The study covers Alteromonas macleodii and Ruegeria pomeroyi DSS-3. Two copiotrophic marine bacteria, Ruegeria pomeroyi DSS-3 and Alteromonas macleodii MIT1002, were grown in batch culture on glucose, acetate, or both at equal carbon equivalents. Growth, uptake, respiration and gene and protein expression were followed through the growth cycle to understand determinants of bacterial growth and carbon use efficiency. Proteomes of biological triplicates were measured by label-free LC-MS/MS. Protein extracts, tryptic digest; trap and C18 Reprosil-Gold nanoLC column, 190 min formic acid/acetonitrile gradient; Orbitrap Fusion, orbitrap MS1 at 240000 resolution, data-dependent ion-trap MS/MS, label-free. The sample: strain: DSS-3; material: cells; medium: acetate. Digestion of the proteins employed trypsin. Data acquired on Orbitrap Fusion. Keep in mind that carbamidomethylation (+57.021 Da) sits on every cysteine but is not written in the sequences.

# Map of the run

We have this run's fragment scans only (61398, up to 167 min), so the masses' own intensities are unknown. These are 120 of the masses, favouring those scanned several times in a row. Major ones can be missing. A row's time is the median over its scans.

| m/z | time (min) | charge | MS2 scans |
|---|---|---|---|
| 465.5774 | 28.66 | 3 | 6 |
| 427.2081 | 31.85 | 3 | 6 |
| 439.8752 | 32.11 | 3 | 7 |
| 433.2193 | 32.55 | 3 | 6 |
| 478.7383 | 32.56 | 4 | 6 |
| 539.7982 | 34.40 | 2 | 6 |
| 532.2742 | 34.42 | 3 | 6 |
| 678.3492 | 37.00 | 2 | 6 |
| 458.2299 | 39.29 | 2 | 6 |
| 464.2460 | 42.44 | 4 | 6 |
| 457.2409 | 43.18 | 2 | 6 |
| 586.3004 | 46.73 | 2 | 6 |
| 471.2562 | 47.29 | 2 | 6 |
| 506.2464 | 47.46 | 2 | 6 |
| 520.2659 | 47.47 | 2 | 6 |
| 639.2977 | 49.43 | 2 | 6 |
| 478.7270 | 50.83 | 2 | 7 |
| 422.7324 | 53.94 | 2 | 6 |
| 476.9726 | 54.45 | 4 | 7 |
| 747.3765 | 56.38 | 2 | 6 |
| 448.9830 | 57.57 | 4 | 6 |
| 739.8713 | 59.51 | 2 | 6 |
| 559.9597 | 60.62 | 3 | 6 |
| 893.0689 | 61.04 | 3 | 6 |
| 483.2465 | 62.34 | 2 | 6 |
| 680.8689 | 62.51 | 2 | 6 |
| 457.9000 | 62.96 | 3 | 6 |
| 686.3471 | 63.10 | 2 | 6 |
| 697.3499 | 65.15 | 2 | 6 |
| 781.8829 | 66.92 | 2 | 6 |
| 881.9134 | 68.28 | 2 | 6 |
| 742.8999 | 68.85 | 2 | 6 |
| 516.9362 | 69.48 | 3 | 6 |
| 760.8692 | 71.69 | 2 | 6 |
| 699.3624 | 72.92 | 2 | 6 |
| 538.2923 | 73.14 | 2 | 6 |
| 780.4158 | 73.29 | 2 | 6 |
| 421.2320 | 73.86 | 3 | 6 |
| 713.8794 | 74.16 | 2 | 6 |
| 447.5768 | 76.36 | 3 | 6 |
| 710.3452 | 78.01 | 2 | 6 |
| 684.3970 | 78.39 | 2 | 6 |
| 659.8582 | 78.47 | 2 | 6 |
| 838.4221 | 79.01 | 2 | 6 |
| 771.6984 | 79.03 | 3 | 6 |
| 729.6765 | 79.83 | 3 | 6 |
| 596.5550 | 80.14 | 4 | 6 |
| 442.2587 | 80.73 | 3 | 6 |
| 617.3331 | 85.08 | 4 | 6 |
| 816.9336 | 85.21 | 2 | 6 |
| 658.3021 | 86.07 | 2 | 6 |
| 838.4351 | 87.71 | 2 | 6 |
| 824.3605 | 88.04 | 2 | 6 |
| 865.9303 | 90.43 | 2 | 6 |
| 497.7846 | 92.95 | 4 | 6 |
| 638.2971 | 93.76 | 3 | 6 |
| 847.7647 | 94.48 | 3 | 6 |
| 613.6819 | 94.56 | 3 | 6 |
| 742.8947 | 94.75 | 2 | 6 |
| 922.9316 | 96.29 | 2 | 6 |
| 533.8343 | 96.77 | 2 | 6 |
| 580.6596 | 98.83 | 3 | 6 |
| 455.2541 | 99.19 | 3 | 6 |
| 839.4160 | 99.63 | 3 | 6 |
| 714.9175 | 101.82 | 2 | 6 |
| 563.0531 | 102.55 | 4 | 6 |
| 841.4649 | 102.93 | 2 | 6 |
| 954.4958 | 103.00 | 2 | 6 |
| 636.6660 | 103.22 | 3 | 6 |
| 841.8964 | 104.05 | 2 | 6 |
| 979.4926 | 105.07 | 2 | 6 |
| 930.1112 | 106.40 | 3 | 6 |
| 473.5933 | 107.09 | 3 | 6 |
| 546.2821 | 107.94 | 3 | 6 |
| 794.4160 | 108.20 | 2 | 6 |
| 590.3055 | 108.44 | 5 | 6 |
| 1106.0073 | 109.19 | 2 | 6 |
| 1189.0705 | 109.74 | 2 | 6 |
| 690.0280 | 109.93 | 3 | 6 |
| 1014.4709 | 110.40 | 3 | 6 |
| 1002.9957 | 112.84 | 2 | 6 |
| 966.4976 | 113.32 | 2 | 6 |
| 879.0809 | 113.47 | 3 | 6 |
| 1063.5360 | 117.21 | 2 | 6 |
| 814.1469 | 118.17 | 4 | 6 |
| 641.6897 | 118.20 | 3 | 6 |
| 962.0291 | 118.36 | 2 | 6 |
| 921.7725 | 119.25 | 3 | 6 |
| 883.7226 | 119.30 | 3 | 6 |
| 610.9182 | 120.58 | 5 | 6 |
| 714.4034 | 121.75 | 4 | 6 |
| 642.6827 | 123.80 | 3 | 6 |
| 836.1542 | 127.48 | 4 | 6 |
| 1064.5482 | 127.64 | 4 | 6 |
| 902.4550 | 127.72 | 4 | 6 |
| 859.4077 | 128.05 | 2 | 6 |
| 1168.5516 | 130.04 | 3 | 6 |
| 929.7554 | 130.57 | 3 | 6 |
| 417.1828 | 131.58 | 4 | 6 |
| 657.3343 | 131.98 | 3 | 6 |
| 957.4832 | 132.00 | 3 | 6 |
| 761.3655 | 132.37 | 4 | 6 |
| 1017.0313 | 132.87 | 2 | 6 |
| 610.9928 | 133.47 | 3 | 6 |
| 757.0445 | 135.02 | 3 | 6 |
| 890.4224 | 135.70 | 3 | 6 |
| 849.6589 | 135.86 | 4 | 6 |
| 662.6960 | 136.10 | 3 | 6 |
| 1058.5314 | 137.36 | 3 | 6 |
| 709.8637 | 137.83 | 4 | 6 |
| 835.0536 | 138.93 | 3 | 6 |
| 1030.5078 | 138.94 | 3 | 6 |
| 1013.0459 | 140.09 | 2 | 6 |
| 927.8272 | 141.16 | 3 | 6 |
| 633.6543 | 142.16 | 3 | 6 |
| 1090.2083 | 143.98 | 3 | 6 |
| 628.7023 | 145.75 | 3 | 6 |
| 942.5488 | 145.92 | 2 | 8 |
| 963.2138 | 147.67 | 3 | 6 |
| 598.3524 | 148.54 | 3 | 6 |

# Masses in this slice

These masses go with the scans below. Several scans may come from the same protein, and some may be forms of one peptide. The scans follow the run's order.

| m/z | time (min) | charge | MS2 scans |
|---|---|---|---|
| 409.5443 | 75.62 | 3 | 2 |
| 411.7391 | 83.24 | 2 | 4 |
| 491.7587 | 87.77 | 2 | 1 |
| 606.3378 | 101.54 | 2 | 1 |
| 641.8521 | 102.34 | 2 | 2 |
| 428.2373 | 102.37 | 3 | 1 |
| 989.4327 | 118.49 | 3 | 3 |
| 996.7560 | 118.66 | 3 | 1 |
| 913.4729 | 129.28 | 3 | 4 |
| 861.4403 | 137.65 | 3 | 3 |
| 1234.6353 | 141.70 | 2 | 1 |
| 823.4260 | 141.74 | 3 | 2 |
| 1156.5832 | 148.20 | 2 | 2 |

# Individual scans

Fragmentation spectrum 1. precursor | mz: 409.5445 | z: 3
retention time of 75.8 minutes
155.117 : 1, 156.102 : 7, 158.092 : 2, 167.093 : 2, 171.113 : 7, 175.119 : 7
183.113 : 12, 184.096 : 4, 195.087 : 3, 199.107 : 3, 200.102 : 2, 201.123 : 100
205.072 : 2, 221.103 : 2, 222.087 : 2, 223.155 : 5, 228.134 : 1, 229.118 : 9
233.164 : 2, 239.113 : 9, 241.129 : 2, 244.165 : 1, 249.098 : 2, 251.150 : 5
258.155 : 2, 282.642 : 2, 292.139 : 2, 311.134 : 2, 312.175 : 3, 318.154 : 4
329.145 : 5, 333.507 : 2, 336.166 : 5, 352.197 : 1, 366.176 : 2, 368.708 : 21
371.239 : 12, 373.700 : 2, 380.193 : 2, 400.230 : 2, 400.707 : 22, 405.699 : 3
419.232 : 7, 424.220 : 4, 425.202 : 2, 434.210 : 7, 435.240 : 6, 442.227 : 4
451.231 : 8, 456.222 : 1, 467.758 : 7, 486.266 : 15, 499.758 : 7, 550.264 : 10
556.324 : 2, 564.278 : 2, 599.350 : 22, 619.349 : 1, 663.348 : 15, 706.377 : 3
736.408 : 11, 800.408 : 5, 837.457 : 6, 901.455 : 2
Matched peaks:
ion	m/z
a2	201.12
y5-CH4SO	599.35
y6^2+	400.71
y6-CH4SO^2+	368.71
y4-CH4SO	486.27
y5	663.35
y3-CH4SO	371.24
y6-CH4SO	736.41
y4	550.26
internal TH	239.11
b2	229.12
y7^2+	451.23
y8-CH4SO^2+	467.76
y8^2+	499.76
y7-CH4SO^2+	419.23
internal PT-CO	171.11
y1	175.12
y3	435.24
y7-CH4SO	837.46
internal HL	251.15
internal PTH	336.17
y6	800.41
internal HL-CO	223.16
internal PTH-H2O	318.15
y7-H2O^2+	442.23
internal PT	199.11
b5	564.28
y8^3+	333.51
internal TH-H2O	221.10
y2-CH4SO	258.16
internal HLD	366.18
y1-NH3	158.09
b5^2+	282.64
y7	901.46
internal THL	352.20
Proposed sequence: DLPTHLDLM(+15.99)R
Assignment confidence: firm
Protein: Large ribosomal subunit protein bL25 (rplY, Q5LV90)

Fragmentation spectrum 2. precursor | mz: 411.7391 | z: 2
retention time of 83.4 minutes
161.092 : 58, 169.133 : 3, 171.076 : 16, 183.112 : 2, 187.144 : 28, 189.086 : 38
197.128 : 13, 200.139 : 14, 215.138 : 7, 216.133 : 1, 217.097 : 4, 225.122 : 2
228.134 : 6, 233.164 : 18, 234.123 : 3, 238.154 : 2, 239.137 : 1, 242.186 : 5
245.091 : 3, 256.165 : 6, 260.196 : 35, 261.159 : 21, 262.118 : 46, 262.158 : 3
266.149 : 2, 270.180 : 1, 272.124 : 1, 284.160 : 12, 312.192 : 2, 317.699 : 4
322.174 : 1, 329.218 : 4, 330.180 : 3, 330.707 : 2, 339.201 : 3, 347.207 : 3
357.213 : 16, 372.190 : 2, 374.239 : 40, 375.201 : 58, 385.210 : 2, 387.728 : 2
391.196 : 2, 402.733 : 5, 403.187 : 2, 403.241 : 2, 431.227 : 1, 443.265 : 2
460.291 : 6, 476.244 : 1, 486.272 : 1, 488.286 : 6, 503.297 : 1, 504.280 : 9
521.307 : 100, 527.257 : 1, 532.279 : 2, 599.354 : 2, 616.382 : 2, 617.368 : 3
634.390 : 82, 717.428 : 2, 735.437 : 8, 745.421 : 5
Matched peaks:
ion	m/z
y4	521.31
y5	634.39
internal LFN	375.20
a2	161.09
internal FN	262.12
y3	374.24
b2	189.09
y2	260.20
internal TL-CO	187.14
y4^2+	261.16
y3-NH3	357.21
b2-H2O	171.08
internal NL-CO	200.14
internal TL-H2O	197.13
b3-H2O	284.16
y4-NH3	504.28
y6	735.44
internal TL	215.14
internal NL	228.13
internal LFNL	488.29
precursor-H2O^2+	402.73
y2-H2O	242.19
y5^2+	317.70
y5-NH3	617.37
internal FN-CO	234.12
y6-H2O	717.43
b4-H2O	431.23
y4-H2O	503.30
Proposed sequence: STLFNLK
Assignment confidence: firm
Protein: Large ribosomal subunit protein bL25 (rplY, Q5LV90)

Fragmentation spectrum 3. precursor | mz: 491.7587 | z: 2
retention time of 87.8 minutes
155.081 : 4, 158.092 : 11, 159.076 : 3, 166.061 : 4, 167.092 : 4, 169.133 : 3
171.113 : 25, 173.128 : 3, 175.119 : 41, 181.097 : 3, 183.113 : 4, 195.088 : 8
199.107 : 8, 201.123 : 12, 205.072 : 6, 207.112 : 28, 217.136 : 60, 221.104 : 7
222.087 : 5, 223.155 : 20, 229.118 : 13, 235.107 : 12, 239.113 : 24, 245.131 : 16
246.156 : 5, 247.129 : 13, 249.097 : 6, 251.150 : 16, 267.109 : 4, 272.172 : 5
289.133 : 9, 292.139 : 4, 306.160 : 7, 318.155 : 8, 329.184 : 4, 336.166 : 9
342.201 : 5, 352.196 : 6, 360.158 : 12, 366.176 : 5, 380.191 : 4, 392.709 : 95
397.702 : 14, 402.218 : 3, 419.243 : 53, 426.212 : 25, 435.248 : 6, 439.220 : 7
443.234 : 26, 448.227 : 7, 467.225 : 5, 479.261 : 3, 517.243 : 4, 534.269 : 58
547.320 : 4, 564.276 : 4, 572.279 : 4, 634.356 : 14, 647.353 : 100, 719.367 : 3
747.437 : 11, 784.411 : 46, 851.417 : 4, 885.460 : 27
Relative to scan 1, this peptide measures about 244.11 Da lighter. The peaks in common include that scan's y1. Shifted by that mass: scan 1's y4 to 306.16 (y2 here), y5 to 419.24 (y3 here).
Matched peaks:
ion	m/z
y5	647.35
y6^2+	392.71
internal LM-CO	217.14
y4	534.27
y3	419.24
y6	784.41
y1	175.12
y7	885.46
y7^2+	443.23
a2	171.11
internal TH	239.11
internal HL-CO	223.16
internal HL	251.15
internal LM	245.13
internal LD	229.12
internal LD-CO	201.12
internal DLM	360.16
y1-NH3	158.09
b3	336.17
y2-NH3	289.13
b3-H2O	318.16
b2	199.11
y2	306.16
internal TH-H2O	221.10
internal THL	352.20
internal HLD	366.18
internal LDL	342.20
internal THLD	467.23
y4-NH3	517.24
b5	564.28
b2-H2O	181.10
y3-NH3	402.22
internal HLDL	479.26
Proposed sequence: PTHLDLMR
Assignment confidence: firm
Protein: Large ribosomal subunit protein bL25 (rplY, Q5LV90)

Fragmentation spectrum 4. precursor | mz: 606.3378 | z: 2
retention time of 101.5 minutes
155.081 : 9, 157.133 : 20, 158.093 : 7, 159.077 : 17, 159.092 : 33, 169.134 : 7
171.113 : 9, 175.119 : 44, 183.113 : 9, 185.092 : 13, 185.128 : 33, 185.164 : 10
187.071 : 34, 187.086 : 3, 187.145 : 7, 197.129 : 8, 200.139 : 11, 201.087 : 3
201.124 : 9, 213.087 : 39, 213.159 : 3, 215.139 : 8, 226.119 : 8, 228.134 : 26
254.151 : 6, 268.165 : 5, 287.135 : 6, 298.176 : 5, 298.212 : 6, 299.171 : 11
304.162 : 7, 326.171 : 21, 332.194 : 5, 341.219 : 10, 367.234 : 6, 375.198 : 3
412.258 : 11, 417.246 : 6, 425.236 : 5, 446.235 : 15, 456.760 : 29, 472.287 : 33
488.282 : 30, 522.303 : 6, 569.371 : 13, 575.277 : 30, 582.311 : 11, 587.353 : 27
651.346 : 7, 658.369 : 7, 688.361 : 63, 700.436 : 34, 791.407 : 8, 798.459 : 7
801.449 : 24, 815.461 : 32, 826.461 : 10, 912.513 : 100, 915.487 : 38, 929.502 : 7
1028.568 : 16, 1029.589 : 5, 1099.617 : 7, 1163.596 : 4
Matched peaks:
ion	m/z
y8	912.51
y1	175.12
y6	700.44
b2	187.07
y7	815.46
y4	488.28
y8^2+	456.76
y5	587.35
internal IPD	326.17
a2	159.08
y2	304.16
y1-NH3	158.09
y3	417.25
y2-NH3	287.14
internal PDLV	425.24
Proposed sequence: GEIPDLVALER
Assignment confidence: firm
Protein: Large ribosomal subunit protein bL25 (rplY, Q5LV90)

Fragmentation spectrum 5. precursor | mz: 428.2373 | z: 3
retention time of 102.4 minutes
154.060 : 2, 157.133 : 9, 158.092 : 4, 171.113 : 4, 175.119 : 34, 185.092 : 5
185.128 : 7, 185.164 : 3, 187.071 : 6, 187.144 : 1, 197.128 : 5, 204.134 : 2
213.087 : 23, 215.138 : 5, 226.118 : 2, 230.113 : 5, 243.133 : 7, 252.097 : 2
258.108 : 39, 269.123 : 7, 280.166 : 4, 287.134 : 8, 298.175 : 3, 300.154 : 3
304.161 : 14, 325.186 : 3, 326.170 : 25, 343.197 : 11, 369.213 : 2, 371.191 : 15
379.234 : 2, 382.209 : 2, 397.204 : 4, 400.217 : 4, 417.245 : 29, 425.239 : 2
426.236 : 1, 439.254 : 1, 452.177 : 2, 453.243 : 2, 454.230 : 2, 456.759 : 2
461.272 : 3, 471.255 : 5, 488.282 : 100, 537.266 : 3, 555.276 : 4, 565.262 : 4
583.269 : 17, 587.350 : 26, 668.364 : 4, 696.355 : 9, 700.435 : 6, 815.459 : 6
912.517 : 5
Relative to scan 4, the neutral mass is about 71.03 Da heavier. Recurring here: scan 4's y2, y3, y4, y5, y6, y7, y8 and y8^2+. Moved by the same mass: that scan's b2 to 258.11 (b3 here).
Matched peaks:
ion	m/z
y4	488.28
b3	258.11
y1	175.12
y3	417.25
y5	587.35
internal IPD	326.17
internal PD	213.09
b6	583.27
b4	371.19
y2	304.16
a4	343.20
b7	696.36
internal AL-CO	157.13
y2-NH3	287.13
internal EI	243.13
internal AL	185.13
y6	700.44
y7	815.46
internal GE	187.07
y8	912.52
internal EI-CO	215.14
internal PD-CO	185.09
a3	230.11
y4-NH3	471.26
y3-NH3	400.22
internal GEIP	397.20
y1-NH3	158.09
b6-H2O	565.26
a6	555.28
internal VA	171.11
a7	668.36
internal GEI	300.15
internal PDLV	425.24
y8^2+	456.76
internal IPDL	439.25
Proposed sequence: AGEIPDLVALER
Assignment confidence: firm
Protein: Large ribosomal subunit protein bL25 (rplY, Q5LV90)

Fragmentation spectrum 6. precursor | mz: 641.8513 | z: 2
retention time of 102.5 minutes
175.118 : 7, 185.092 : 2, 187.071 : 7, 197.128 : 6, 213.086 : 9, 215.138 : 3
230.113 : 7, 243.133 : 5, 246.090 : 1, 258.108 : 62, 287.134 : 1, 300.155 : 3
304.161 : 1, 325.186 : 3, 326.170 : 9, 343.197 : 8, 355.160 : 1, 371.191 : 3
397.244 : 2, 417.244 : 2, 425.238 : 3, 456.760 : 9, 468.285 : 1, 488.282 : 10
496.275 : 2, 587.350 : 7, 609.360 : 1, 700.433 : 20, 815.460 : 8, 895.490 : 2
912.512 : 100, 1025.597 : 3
The same neutral mass as scan 5, in a different charge state and at about the same time. The peaks in common include scan 5's y2, y3, y4, y5, y6, y7, y8 and y8^2+.
Matched peaks:
ion	m/z
y8	912.51
b3	258.11
y6	700.43
y4	488.28
internal PD	213.09
internal IPD	326.17
y8^2+	456.76
a4	343.20
y7	815.46
y1	175.12
y5	587.35
internal GE	187.07
a3	230.11
internal EI	243.13
b4	371.19
y9	1025.60
internal GEI	300.16
internal EI-CO	215.14
internal PDLV	425.24
y3	417.24
internal PDLVA	496.28
internal PD-CO	185.09
y8-NH3	895.49
y2	304.16
internal PDLVAL	609.36
y2-NH3	287.13
Proposed sequence: AGEIPDLVALER
Assignment confidence: firm
Protein: Large ribosomal subunit protein bL25 (rplY, Q5LV90)

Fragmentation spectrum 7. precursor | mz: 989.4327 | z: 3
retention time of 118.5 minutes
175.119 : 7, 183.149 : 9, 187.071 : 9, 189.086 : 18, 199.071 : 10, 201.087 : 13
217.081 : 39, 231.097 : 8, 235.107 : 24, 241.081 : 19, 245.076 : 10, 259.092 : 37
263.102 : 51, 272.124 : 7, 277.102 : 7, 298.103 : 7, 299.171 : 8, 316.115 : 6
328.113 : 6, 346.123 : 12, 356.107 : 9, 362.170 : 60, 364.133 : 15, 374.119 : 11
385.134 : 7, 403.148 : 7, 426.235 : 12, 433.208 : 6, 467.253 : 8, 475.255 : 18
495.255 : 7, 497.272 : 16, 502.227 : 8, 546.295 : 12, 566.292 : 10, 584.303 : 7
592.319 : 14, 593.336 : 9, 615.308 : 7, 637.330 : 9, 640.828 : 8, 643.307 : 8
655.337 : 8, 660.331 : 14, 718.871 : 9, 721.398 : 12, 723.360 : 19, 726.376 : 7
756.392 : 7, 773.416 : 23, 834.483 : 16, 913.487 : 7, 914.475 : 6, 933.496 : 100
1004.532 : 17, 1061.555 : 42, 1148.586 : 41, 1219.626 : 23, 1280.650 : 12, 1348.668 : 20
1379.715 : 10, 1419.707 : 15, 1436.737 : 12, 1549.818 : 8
Matched peaks:
ion	m/z
b3	362.17
b2	263.10
y2-H2O	259.09
a2	235.11
b7	773.42
b4	475.26
internal PSGLAA	497.27
y3	364.13
b6	660.33
internal PSGLA	426.24
b5	546.30
y3-H2O	346.12
internal EED	374.12
internal EED-H2O	356.11
b6-NH3	643.31
internal IAN	299.17
internal AAE	272.12
b7-NH3	756.39
y2	277.10
internal EGES	403.15
internal EEG-H2O	298.10
internal EEG	316.12
Proposed sequence: DFVIANISAPSGLAASAAEEEDEEGESEE
Assignment confidence: good
Protein: Large ribosomal subunit protein bL25 (rplY, Q5LV90)
Probably co-isolated: VLHSGVGAITETDVGLAEASGAPIMGFNVR/3 at m/z 990.18, with y1 175.12, y5 592.32, b6 593.34, b8 721.40, y6 723.36, b9 834.48, y8 933.50, y9 1004.53, y10 1061.56, y11 1148.59, y12 1219.63, b13 1280.65, y13 1348.67, b14 1379.72, y14 1419.71, b15 1436.74, b16 1549.82

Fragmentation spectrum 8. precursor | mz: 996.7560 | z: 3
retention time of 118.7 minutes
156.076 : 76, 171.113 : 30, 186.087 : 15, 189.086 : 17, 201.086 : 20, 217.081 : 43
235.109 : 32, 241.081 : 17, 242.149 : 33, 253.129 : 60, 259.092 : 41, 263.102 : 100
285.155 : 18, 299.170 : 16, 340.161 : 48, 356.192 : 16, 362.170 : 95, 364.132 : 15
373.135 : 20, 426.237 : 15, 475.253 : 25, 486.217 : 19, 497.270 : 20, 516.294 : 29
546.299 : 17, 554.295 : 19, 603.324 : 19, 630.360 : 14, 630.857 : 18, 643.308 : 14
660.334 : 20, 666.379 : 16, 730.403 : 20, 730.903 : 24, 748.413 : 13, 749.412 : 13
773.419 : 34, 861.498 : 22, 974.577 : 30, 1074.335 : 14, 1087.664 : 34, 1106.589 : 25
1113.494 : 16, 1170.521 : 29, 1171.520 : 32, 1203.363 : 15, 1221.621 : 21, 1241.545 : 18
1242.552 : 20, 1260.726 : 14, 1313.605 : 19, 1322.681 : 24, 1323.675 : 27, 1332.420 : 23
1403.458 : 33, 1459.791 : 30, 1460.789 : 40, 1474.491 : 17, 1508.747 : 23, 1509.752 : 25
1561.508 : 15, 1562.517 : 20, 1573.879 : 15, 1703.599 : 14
Compared with scan 7, this peptide measures about 21.97 Da heavier. The peaks in common include scan 7's b2, b3, b4, b5, b6, b7 and y3.
Matched peaks:
ion	m/z
b2	263.10
b3	362.17
y2-H2O	259.09
b7	773.42
y12	1403.46
internal GLA	242.15
a2	235.11
b4	475.25
y11	1332.42
b6	660.33
y14 isotope	1562.52
internal PSGLAA	497.27
y13	1474.49
b5	546.30
internal IAN	299.17
y3	364.13
internal PSGLA	426.24
y14	1561.51
y10	1203.36
b6-NH3	643.31
y9	1074.34
y16	1703.60
Proposed sequence: DFVIANISAPSGLAASAAEEEDEEGESEE + a sodium ion in place of a proton (+21.982 Da) (site open)
Assignment confidence: good
Protein: Large ribosomal subunit protein bL25 (rplY, Q5LV90)

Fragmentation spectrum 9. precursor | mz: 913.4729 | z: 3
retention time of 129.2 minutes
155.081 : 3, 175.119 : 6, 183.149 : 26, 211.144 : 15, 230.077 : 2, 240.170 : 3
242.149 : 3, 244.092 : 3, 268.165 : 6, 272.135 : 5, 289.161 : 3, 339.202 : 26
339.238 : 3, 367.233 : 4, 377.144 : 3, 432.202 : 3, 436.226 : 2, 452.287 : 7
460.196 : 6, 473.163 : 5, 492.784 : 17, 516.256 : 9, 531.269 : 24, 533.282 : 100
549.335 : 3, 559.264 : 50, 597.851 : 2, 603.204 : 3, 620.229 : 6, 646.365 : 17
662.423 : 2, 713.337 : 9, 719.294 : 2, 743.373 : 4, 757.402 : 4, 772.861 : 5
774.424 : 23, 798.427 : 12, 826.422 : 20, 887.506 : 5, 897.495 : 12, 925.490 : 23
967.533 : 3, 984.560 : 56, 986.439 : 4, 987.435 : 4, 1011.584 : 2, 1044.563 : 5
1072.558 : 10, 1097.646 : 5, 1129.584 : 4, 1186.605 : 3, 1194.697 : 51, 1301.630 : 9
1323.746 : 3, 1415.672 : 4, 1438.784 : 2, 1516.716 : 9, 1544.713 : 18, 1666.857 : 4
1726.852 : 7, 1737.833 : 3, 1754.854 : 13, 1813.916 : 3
Matched peaks:
ion	m/z
y4	533.28
y8	984.56
y10	1194.70
b5	559.26
internal PL-CO	183.15
internal PIQ	339.20
a5	531.27
y6	774.42
b9	925.49
b8	826.42
b15	1544.71
y8^2+	492.78
y5	646.37
internal PL	211.14
b17	1754.85
a9	897.50
a8	798.43
b10	1072.56
b13	1301.63
b7	713.34
y4-NH3	516.26
a15	1516.72
a17	1726.85
internal LPIQ	452.29
b4	460.20
y1	175.12
internal PGI	268.17
a10	1044.56
b2	272.14
b15^2+	772.86
y7	887.51
y9	1097.65
y6-NH3	757.40
b11	1129.58
b14	1415.67
internal VPGI	367.23
y15	1666.86
internal PLPIQ	549.34
internal PG	155.08
internal NE	244.09
internal FGGD	377.14
b12	1186.61
internal IQ	242.15
y2	289.16
y16	1813.92
b17-NH3	1737.83
y8-NH3	967.53
y11	1323.75
a4	432.20
y10^2+	597.85
internal PLPIQI	662.42
y3	436.23
internal DN	230.08
Proposed sequence: RDGMVPGIVFGGDNEPLPIQIPFNR
Assignment confidence: firm
Protein: Large ribosomal subunit protein bL25 (rplY, Q5LV90)

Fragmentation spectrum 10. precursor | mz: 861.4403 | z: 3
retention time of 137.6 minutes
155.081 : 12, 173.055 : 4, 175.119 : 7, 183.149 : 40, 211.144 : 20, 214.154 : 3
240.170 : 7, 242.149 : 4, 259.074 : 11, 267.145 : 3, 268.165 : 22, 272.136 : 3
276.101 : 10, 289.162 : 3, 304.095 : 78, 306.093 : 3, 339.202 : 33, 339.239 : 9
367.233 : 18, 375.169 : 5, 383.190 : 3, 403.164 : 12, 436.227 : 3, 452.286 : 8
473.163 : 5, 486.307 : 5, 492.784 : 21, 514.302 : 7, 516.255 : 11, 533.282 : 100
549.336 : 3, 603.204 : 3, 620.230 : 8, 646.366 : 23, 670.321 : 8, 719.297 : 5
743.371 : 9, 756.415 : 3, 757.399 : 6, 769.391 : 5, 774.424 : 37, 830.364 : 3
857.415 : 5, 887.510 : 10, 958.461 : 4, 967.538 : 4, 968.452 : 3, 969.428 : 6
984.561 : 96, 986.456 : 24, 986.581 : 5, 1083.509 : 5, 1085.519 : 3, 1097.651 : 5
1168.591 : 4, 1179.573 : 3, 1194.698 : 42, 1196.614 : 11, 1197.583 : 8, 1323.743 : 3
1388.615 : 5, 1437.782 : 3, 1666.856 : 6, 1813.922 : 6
Compared with scan 9, this peptide measures about 156.10 Da lighter. The peaks in common include that scan's y7, y8, y8^2+, y9, y10, y11, y15 and y16. Shifted by that mass: that scan's b4 to 304.10 (b3 here), b5 to 403.16 (b4 here), b8 to 670.32 (b7 here), b9 to 769.39 (b8 here), b15 to 1388.62 (b14 here).
Matched peaks:
ion	m/z
y4	533.28
y8	984.56
b3	304.10
y10	1194.70
internal PL-CO	183.15
y6	774.42
internal PIQ	339.20
y5	646.37
internal PGI	268.17
y8^2+	492.78
internal PL	211.14
internal VPGI	367.23
b4	403.16
internal PG	155.08
y4-NH3	516.26
a3	276.10
y7	887.51
b7	670.32
internal LPIQ	452.29
internal PGIVF	514.30
y1	175.12
y15	1666.86
y6-NH3	757.40
y16	1813.92
b14	1388.62
y9	1097.65
b8	769.39
a4	375.17
internal IQ	242.15
y8-NH3	967.54
b2	173.06
y12	1437.78
internal PLPIQ	549.34
y2-NH3	272.14
internal IQ-CO	214.15
y3	436.23
y2	289.16
y4^2+	267.15
y11	1323.74
Proposed sequence: DGMVPGIVFGGDNEPLPIQIPFNR
Assignment confidence: firm
Protein: Large ribosomal subunit protein bL25 (rplY, Q5LV90)

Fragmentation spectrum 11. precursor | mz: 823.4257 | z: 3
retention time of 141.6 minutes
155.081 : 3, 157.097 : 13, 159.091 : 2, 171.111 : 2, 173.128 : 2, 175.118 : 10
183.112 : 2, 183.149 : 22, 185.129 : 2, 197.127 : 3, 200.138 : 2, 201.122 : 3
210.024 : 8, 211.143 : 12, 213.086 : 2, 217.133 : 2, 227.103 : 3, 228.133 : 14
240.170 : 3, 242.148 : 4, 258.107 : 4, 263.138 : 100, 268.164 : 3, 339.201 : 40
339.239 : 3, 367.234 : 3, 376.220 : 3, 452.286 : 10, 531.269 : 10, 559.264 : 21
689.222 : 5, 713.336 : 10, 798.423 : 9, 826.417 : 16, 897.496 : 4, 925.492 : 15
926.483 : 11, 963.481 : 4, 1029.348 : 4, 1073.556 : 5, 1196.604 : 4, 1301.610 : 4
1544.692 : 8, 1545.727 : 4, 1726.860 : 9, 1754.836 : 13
Compared with scan 9, this peptide measures about 270.14 Da lighter. The peaks in common include scan 9's b5, b7, b8, b9, b13, b15 and b17. Shifted by that mass: scan 9's y4 to 263.14 (y2 here), y5 to 376.22 (y3 here).
Matched peaks:
ion	m/z
y2	263.14
internal PIQ	339.20
internal PL-CO	183.15
b5	559.26
b8	826.42
b9	925.49
b17	1754.84
internal PL	211.14
a5	531.27
b7	713.34
internal LPIQ	452.29
a8	798.42
b15	1544.69
a9	897.50
internal IQ	242.15
b13	1301.61
internal VPGI	367.23
internal PGI	268.16
internal PG	155.08
y3	376.22
internal VP	197.13
internal EP	227.10
internal GI	171.11
Proposed sequence: RDGMVPGIVFGGDNEPLPIQIPF
Assignment confidence: good
Protein: Large ribosomal subunit protein bL25 (rplY, Q5LV90)

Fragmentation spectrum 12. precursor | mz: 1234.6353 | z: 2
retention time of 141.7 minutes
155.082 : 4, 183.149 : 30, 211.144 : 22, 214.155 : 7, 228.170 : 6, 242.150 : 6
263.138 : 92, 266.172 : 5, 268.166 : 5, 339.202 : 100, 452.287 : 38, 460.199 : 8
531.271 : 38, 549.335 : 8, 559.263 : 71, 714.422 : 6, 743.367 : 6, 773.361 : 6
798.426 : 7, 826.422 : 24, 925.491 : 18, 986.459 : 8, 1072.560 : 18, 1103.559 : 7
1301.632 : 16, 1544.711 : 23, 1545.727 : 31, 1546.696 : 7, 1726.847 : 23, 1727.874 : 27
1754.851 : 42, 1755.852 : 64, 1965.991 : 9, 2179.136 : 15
The same neutral mass as scan 11, at another charge and at about the same time. Recurring here: that scan's b5, b8, b9, b13, b15, b17 and y2.
Matched peaks:
ion	m/z
internal PIQ	339.20
y2	263.14
b5	559.26
b17 isotope	1755.85
b17	1754.85
internal LPIQ	452.29
a5	531.27
b15 isotope	1545.73
internal PL-CO	183.15
b8	826.42
b15	1544.71
a17	1726.85
internal PL	211.14
b9	925.49
b10	1072.56
b13	1301.63
y21-H2O	2179.14
b4	460.20
internal PLPIQ	549.34
b21^2+	1103.56
a8	798.43
internal IQ-CO	214.16
y6	714.42
internal IQ	242.15
internal PGI	268.17
internal PG	155.08
Proposed sequence: RDGMVPGIVFGGDNEPLPIQIPF
Assignment confidence: good
Protein: Large ribosomal subunit protein bL25 (rplY, Q5LV90)

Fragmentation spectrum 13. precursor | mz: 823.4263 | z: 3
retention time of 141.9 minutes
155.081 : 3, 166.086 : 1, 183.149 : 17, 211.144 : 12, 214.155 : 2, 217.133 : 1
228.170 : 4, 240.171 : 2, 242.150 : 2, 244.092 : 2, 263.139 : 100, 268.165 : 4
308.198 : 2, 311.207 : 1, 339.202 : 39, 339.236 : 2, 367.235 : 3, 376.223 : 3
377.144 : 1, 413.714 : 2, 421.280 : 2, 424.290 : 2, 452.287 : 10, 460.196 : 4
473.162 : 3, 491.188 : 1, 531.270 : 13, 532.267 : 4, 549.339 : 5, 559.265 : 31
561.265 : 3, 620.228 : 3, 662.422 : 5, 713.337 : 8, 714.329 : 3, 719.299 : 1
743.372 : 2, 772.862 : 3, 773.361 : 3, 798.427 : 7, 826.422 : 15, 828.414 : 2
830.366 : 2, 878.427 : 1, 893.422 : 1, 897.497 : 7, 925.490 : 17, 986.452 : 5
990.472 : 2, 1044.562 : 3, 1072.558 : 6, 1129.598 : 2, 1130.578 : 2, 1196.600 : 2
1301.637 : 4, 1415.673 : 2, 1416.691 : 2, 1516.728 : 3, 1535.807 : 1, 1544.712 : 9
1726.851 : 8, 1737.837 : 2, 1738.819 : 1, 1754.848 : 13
The same neutral mass as scan 12, in a different charge state and at about the same time. The peaks in common include scan 12's b5, b8, b9, b10, b13, b15, b17 and y2.
Matched peaks:
ion	m/z
y2	263.14
internal PIQ	339.20
b5	559.27
b9	925.49
internal PL-CO	183.15
b8	826.42
b17	1754.85
a5	531.27
internal PL	211.14
internal LPIQ	452.29
b15	1544.71
b7	713.34
a17	1726.85
a9	897.50
a8	798.43
b10	1072.56
internal PLPIQI	662.42
internal PLPIQ	549.34
internal PGI	268.17
b13	1301.64
b4	460.20
b15^2+ isotope	773.36
y3	376.22
a10	1044.56
a15	1516.73
b15^2+	772.86
internal PG	155.08
internal VPGI	367.24
internal IQ	242.15
internal PLP	308.20
internal PLPI	421.28
b17-NH3	1737.84
b8^2+	413.71
internal IQ-CO	214.16
b14	1415.67
internal NE	244.09
internal FGGD	377.14
y1	166.09
Proposed sequence: RDGMVPGIVFGGDNEPLPIQIPF
Assignment confidence: firm
Protein: Large ribosomal subunit protein bL25 (rplY, Q5LV90)

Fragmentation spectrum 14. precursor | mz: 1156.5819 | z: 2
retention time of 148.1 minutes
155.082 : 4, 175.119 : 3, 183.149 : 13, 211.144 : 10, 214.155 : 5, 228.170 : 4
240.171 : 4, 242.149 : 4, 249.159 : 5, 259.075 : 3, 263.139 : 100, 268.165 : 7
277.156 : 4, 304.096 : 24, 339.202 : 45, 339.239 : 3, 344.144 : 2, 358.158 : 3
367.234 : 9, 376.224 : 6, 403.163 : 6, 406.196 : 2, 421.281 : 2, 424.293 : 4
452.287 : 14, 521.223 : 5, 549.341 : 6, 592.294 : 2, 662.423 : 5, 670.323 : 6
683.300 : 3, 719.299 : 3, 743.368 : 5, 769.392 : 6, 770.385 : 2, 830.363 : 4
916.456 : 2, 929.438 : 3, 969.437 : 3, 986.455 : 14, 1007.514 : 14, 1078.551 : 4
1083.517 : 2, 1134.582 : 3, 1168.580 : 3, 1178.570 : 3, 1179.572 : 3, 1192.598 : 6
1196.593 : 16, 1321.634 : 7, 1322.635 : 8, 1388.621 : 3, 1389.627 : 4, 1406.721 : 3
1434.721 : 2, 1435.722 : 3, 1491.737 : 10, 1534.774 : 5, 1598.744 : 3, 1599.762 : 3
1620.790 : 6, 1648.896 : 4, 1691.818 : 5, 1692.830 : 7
Against scan 11, this peptide measures about 156.11 Da lighter. Shared peaks include scan 11's y2 and y3. Moved by the same mass: scan 11's b5 to 403.16 (b4 here), b8 to 670.32 (b7 here), b9 to 769.39 (b8 here), b17 to 1598.74 (b16 here).
Matched peaks:
ion	m/z
y2	263.14
internal PIQ	339.20
b3	304.10
internal LPIQ	452.29
internal VPGI	367.23
internal PGI	268.17
b7	670.32
b4	403.16
b8	769.39
internal PLPIQ	549.34
y3	376.22
internal PLPIQI	662.42
b14 isotope	1389.63
b14	1388.62
b16	1598.74
internal PLPI	421.28
b9	916.46
Proposed sequence: DGMVPGIVFGGDNEPLPIQIPF
Assignment confidence: good
Protein: Large ribosomal subunit protein bL25 (rplY, Q5LV90)

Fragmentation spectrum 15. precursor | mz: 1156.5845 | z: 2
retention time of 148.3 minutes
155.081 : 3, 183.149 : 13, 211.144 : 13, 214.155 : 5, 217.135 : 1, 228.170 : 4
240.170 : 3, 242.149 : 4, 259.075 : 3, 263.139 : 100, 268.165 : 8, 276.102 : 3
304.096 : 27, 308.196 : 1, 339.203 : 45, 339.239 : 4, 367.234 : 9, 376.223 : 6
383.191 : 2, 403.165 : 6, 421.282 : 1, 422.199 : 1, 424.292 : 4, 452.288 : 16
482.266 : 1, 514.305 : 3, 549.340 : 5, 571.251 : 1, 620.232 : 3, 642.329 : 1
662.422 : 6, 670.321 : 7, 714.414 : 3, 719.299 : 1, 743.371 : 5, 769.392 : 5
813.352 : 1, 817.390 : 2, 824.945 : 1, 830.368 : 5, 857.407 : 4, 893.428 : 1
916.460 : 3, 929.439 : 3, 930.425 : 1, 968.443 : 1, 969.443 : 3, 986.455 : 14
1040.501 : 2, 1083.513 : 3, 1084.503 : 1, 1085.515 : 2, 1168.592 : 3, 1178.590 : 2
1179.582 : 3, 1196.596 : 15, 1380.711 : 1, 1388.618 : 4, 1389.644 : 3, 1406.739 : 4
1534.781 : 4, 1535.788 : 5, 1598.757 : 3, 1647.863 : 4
The same precursor as scan 14 and at about the same time. Shared peaks include scan 14's b4, b7, b8, b9, b14, b16, y2 and y3.
Matched peaks:
ion	m/z
y2	263.14
internal PIQ	339.20
b3	304.10
internal LPIQ	452.29
internal VPGI	367.23
internal PGI	268.17
b7	670.32
b4	403.17
internal PLPIQI	662.42
y3	376.22
internal PLPIQ	549.34
b8	769.39
b14	1388.62
a3	276.10
internal PGIVF	514.31
b9	916.46
b16	1598.76
y6	714.41
a7	642.33
internal PLP	308.20
internal PLPI	421.28
Proposed sequence: DGMVPGIVFGGDNEPLPIQIPF
Assignment confidence: good
Protein: Large ribosomal subunit protein bL25 (rplY, Q5LV90)

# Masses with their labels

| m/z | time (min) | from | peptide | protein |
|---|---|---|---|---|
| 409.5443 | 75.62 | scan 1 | DLPTHLDLM(+15.99)R | rplY |
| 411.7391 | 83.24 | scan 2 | STLFNLK | rplY |
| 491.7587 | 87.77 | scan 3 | PTHLDLMR | rplY |
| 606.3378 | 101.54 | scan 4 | GEIPDLVALER | rplY |
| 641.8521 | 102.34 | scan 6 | AGEIPDLVALER | rplY |
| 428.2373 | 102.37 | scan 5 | AGEIPDLVALER | rplY |
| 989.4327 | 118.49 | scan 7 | DFVIANISAPSGLAASAAEEEDEEGESEE | rplY |
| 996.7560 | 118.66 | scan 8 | DFVIANISAPSGLAASAAEEEDEEGESEE plus a sodium ion in place of a proton (+21.982 Da), site not determined | rplY |
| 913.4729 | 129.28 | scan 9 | RDGMVPGIVFGGDNEPLPIQIPFNR | rplY |
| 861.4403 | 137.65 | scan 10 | DGMVPGIVFGGDNEPLPIQIPFNR | rplY |
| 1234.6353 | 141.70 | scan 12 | RDGMVPGIVFGGDNEPLPIQIPF | rplY |
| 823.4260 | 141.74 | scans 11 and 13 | RDGMVPGIVFGGDNEPLPIQIPF | rplY |
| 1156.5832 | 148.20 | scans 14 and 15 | DGMVPGIVFGGDNEPLPIQIPF | rplY |

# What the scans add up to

- Scans 1, 2, 3, 4, 5, 6, 7, 8, 9, 10, 11, 12, 13, 14 and 15: 10 peptides of Large ribosomal subunit protein bL25 (rplY, Q5LV90). These scans cover residues 2-13, 26-50, 62-68, 89-98 and 179-207 of its 207 residues.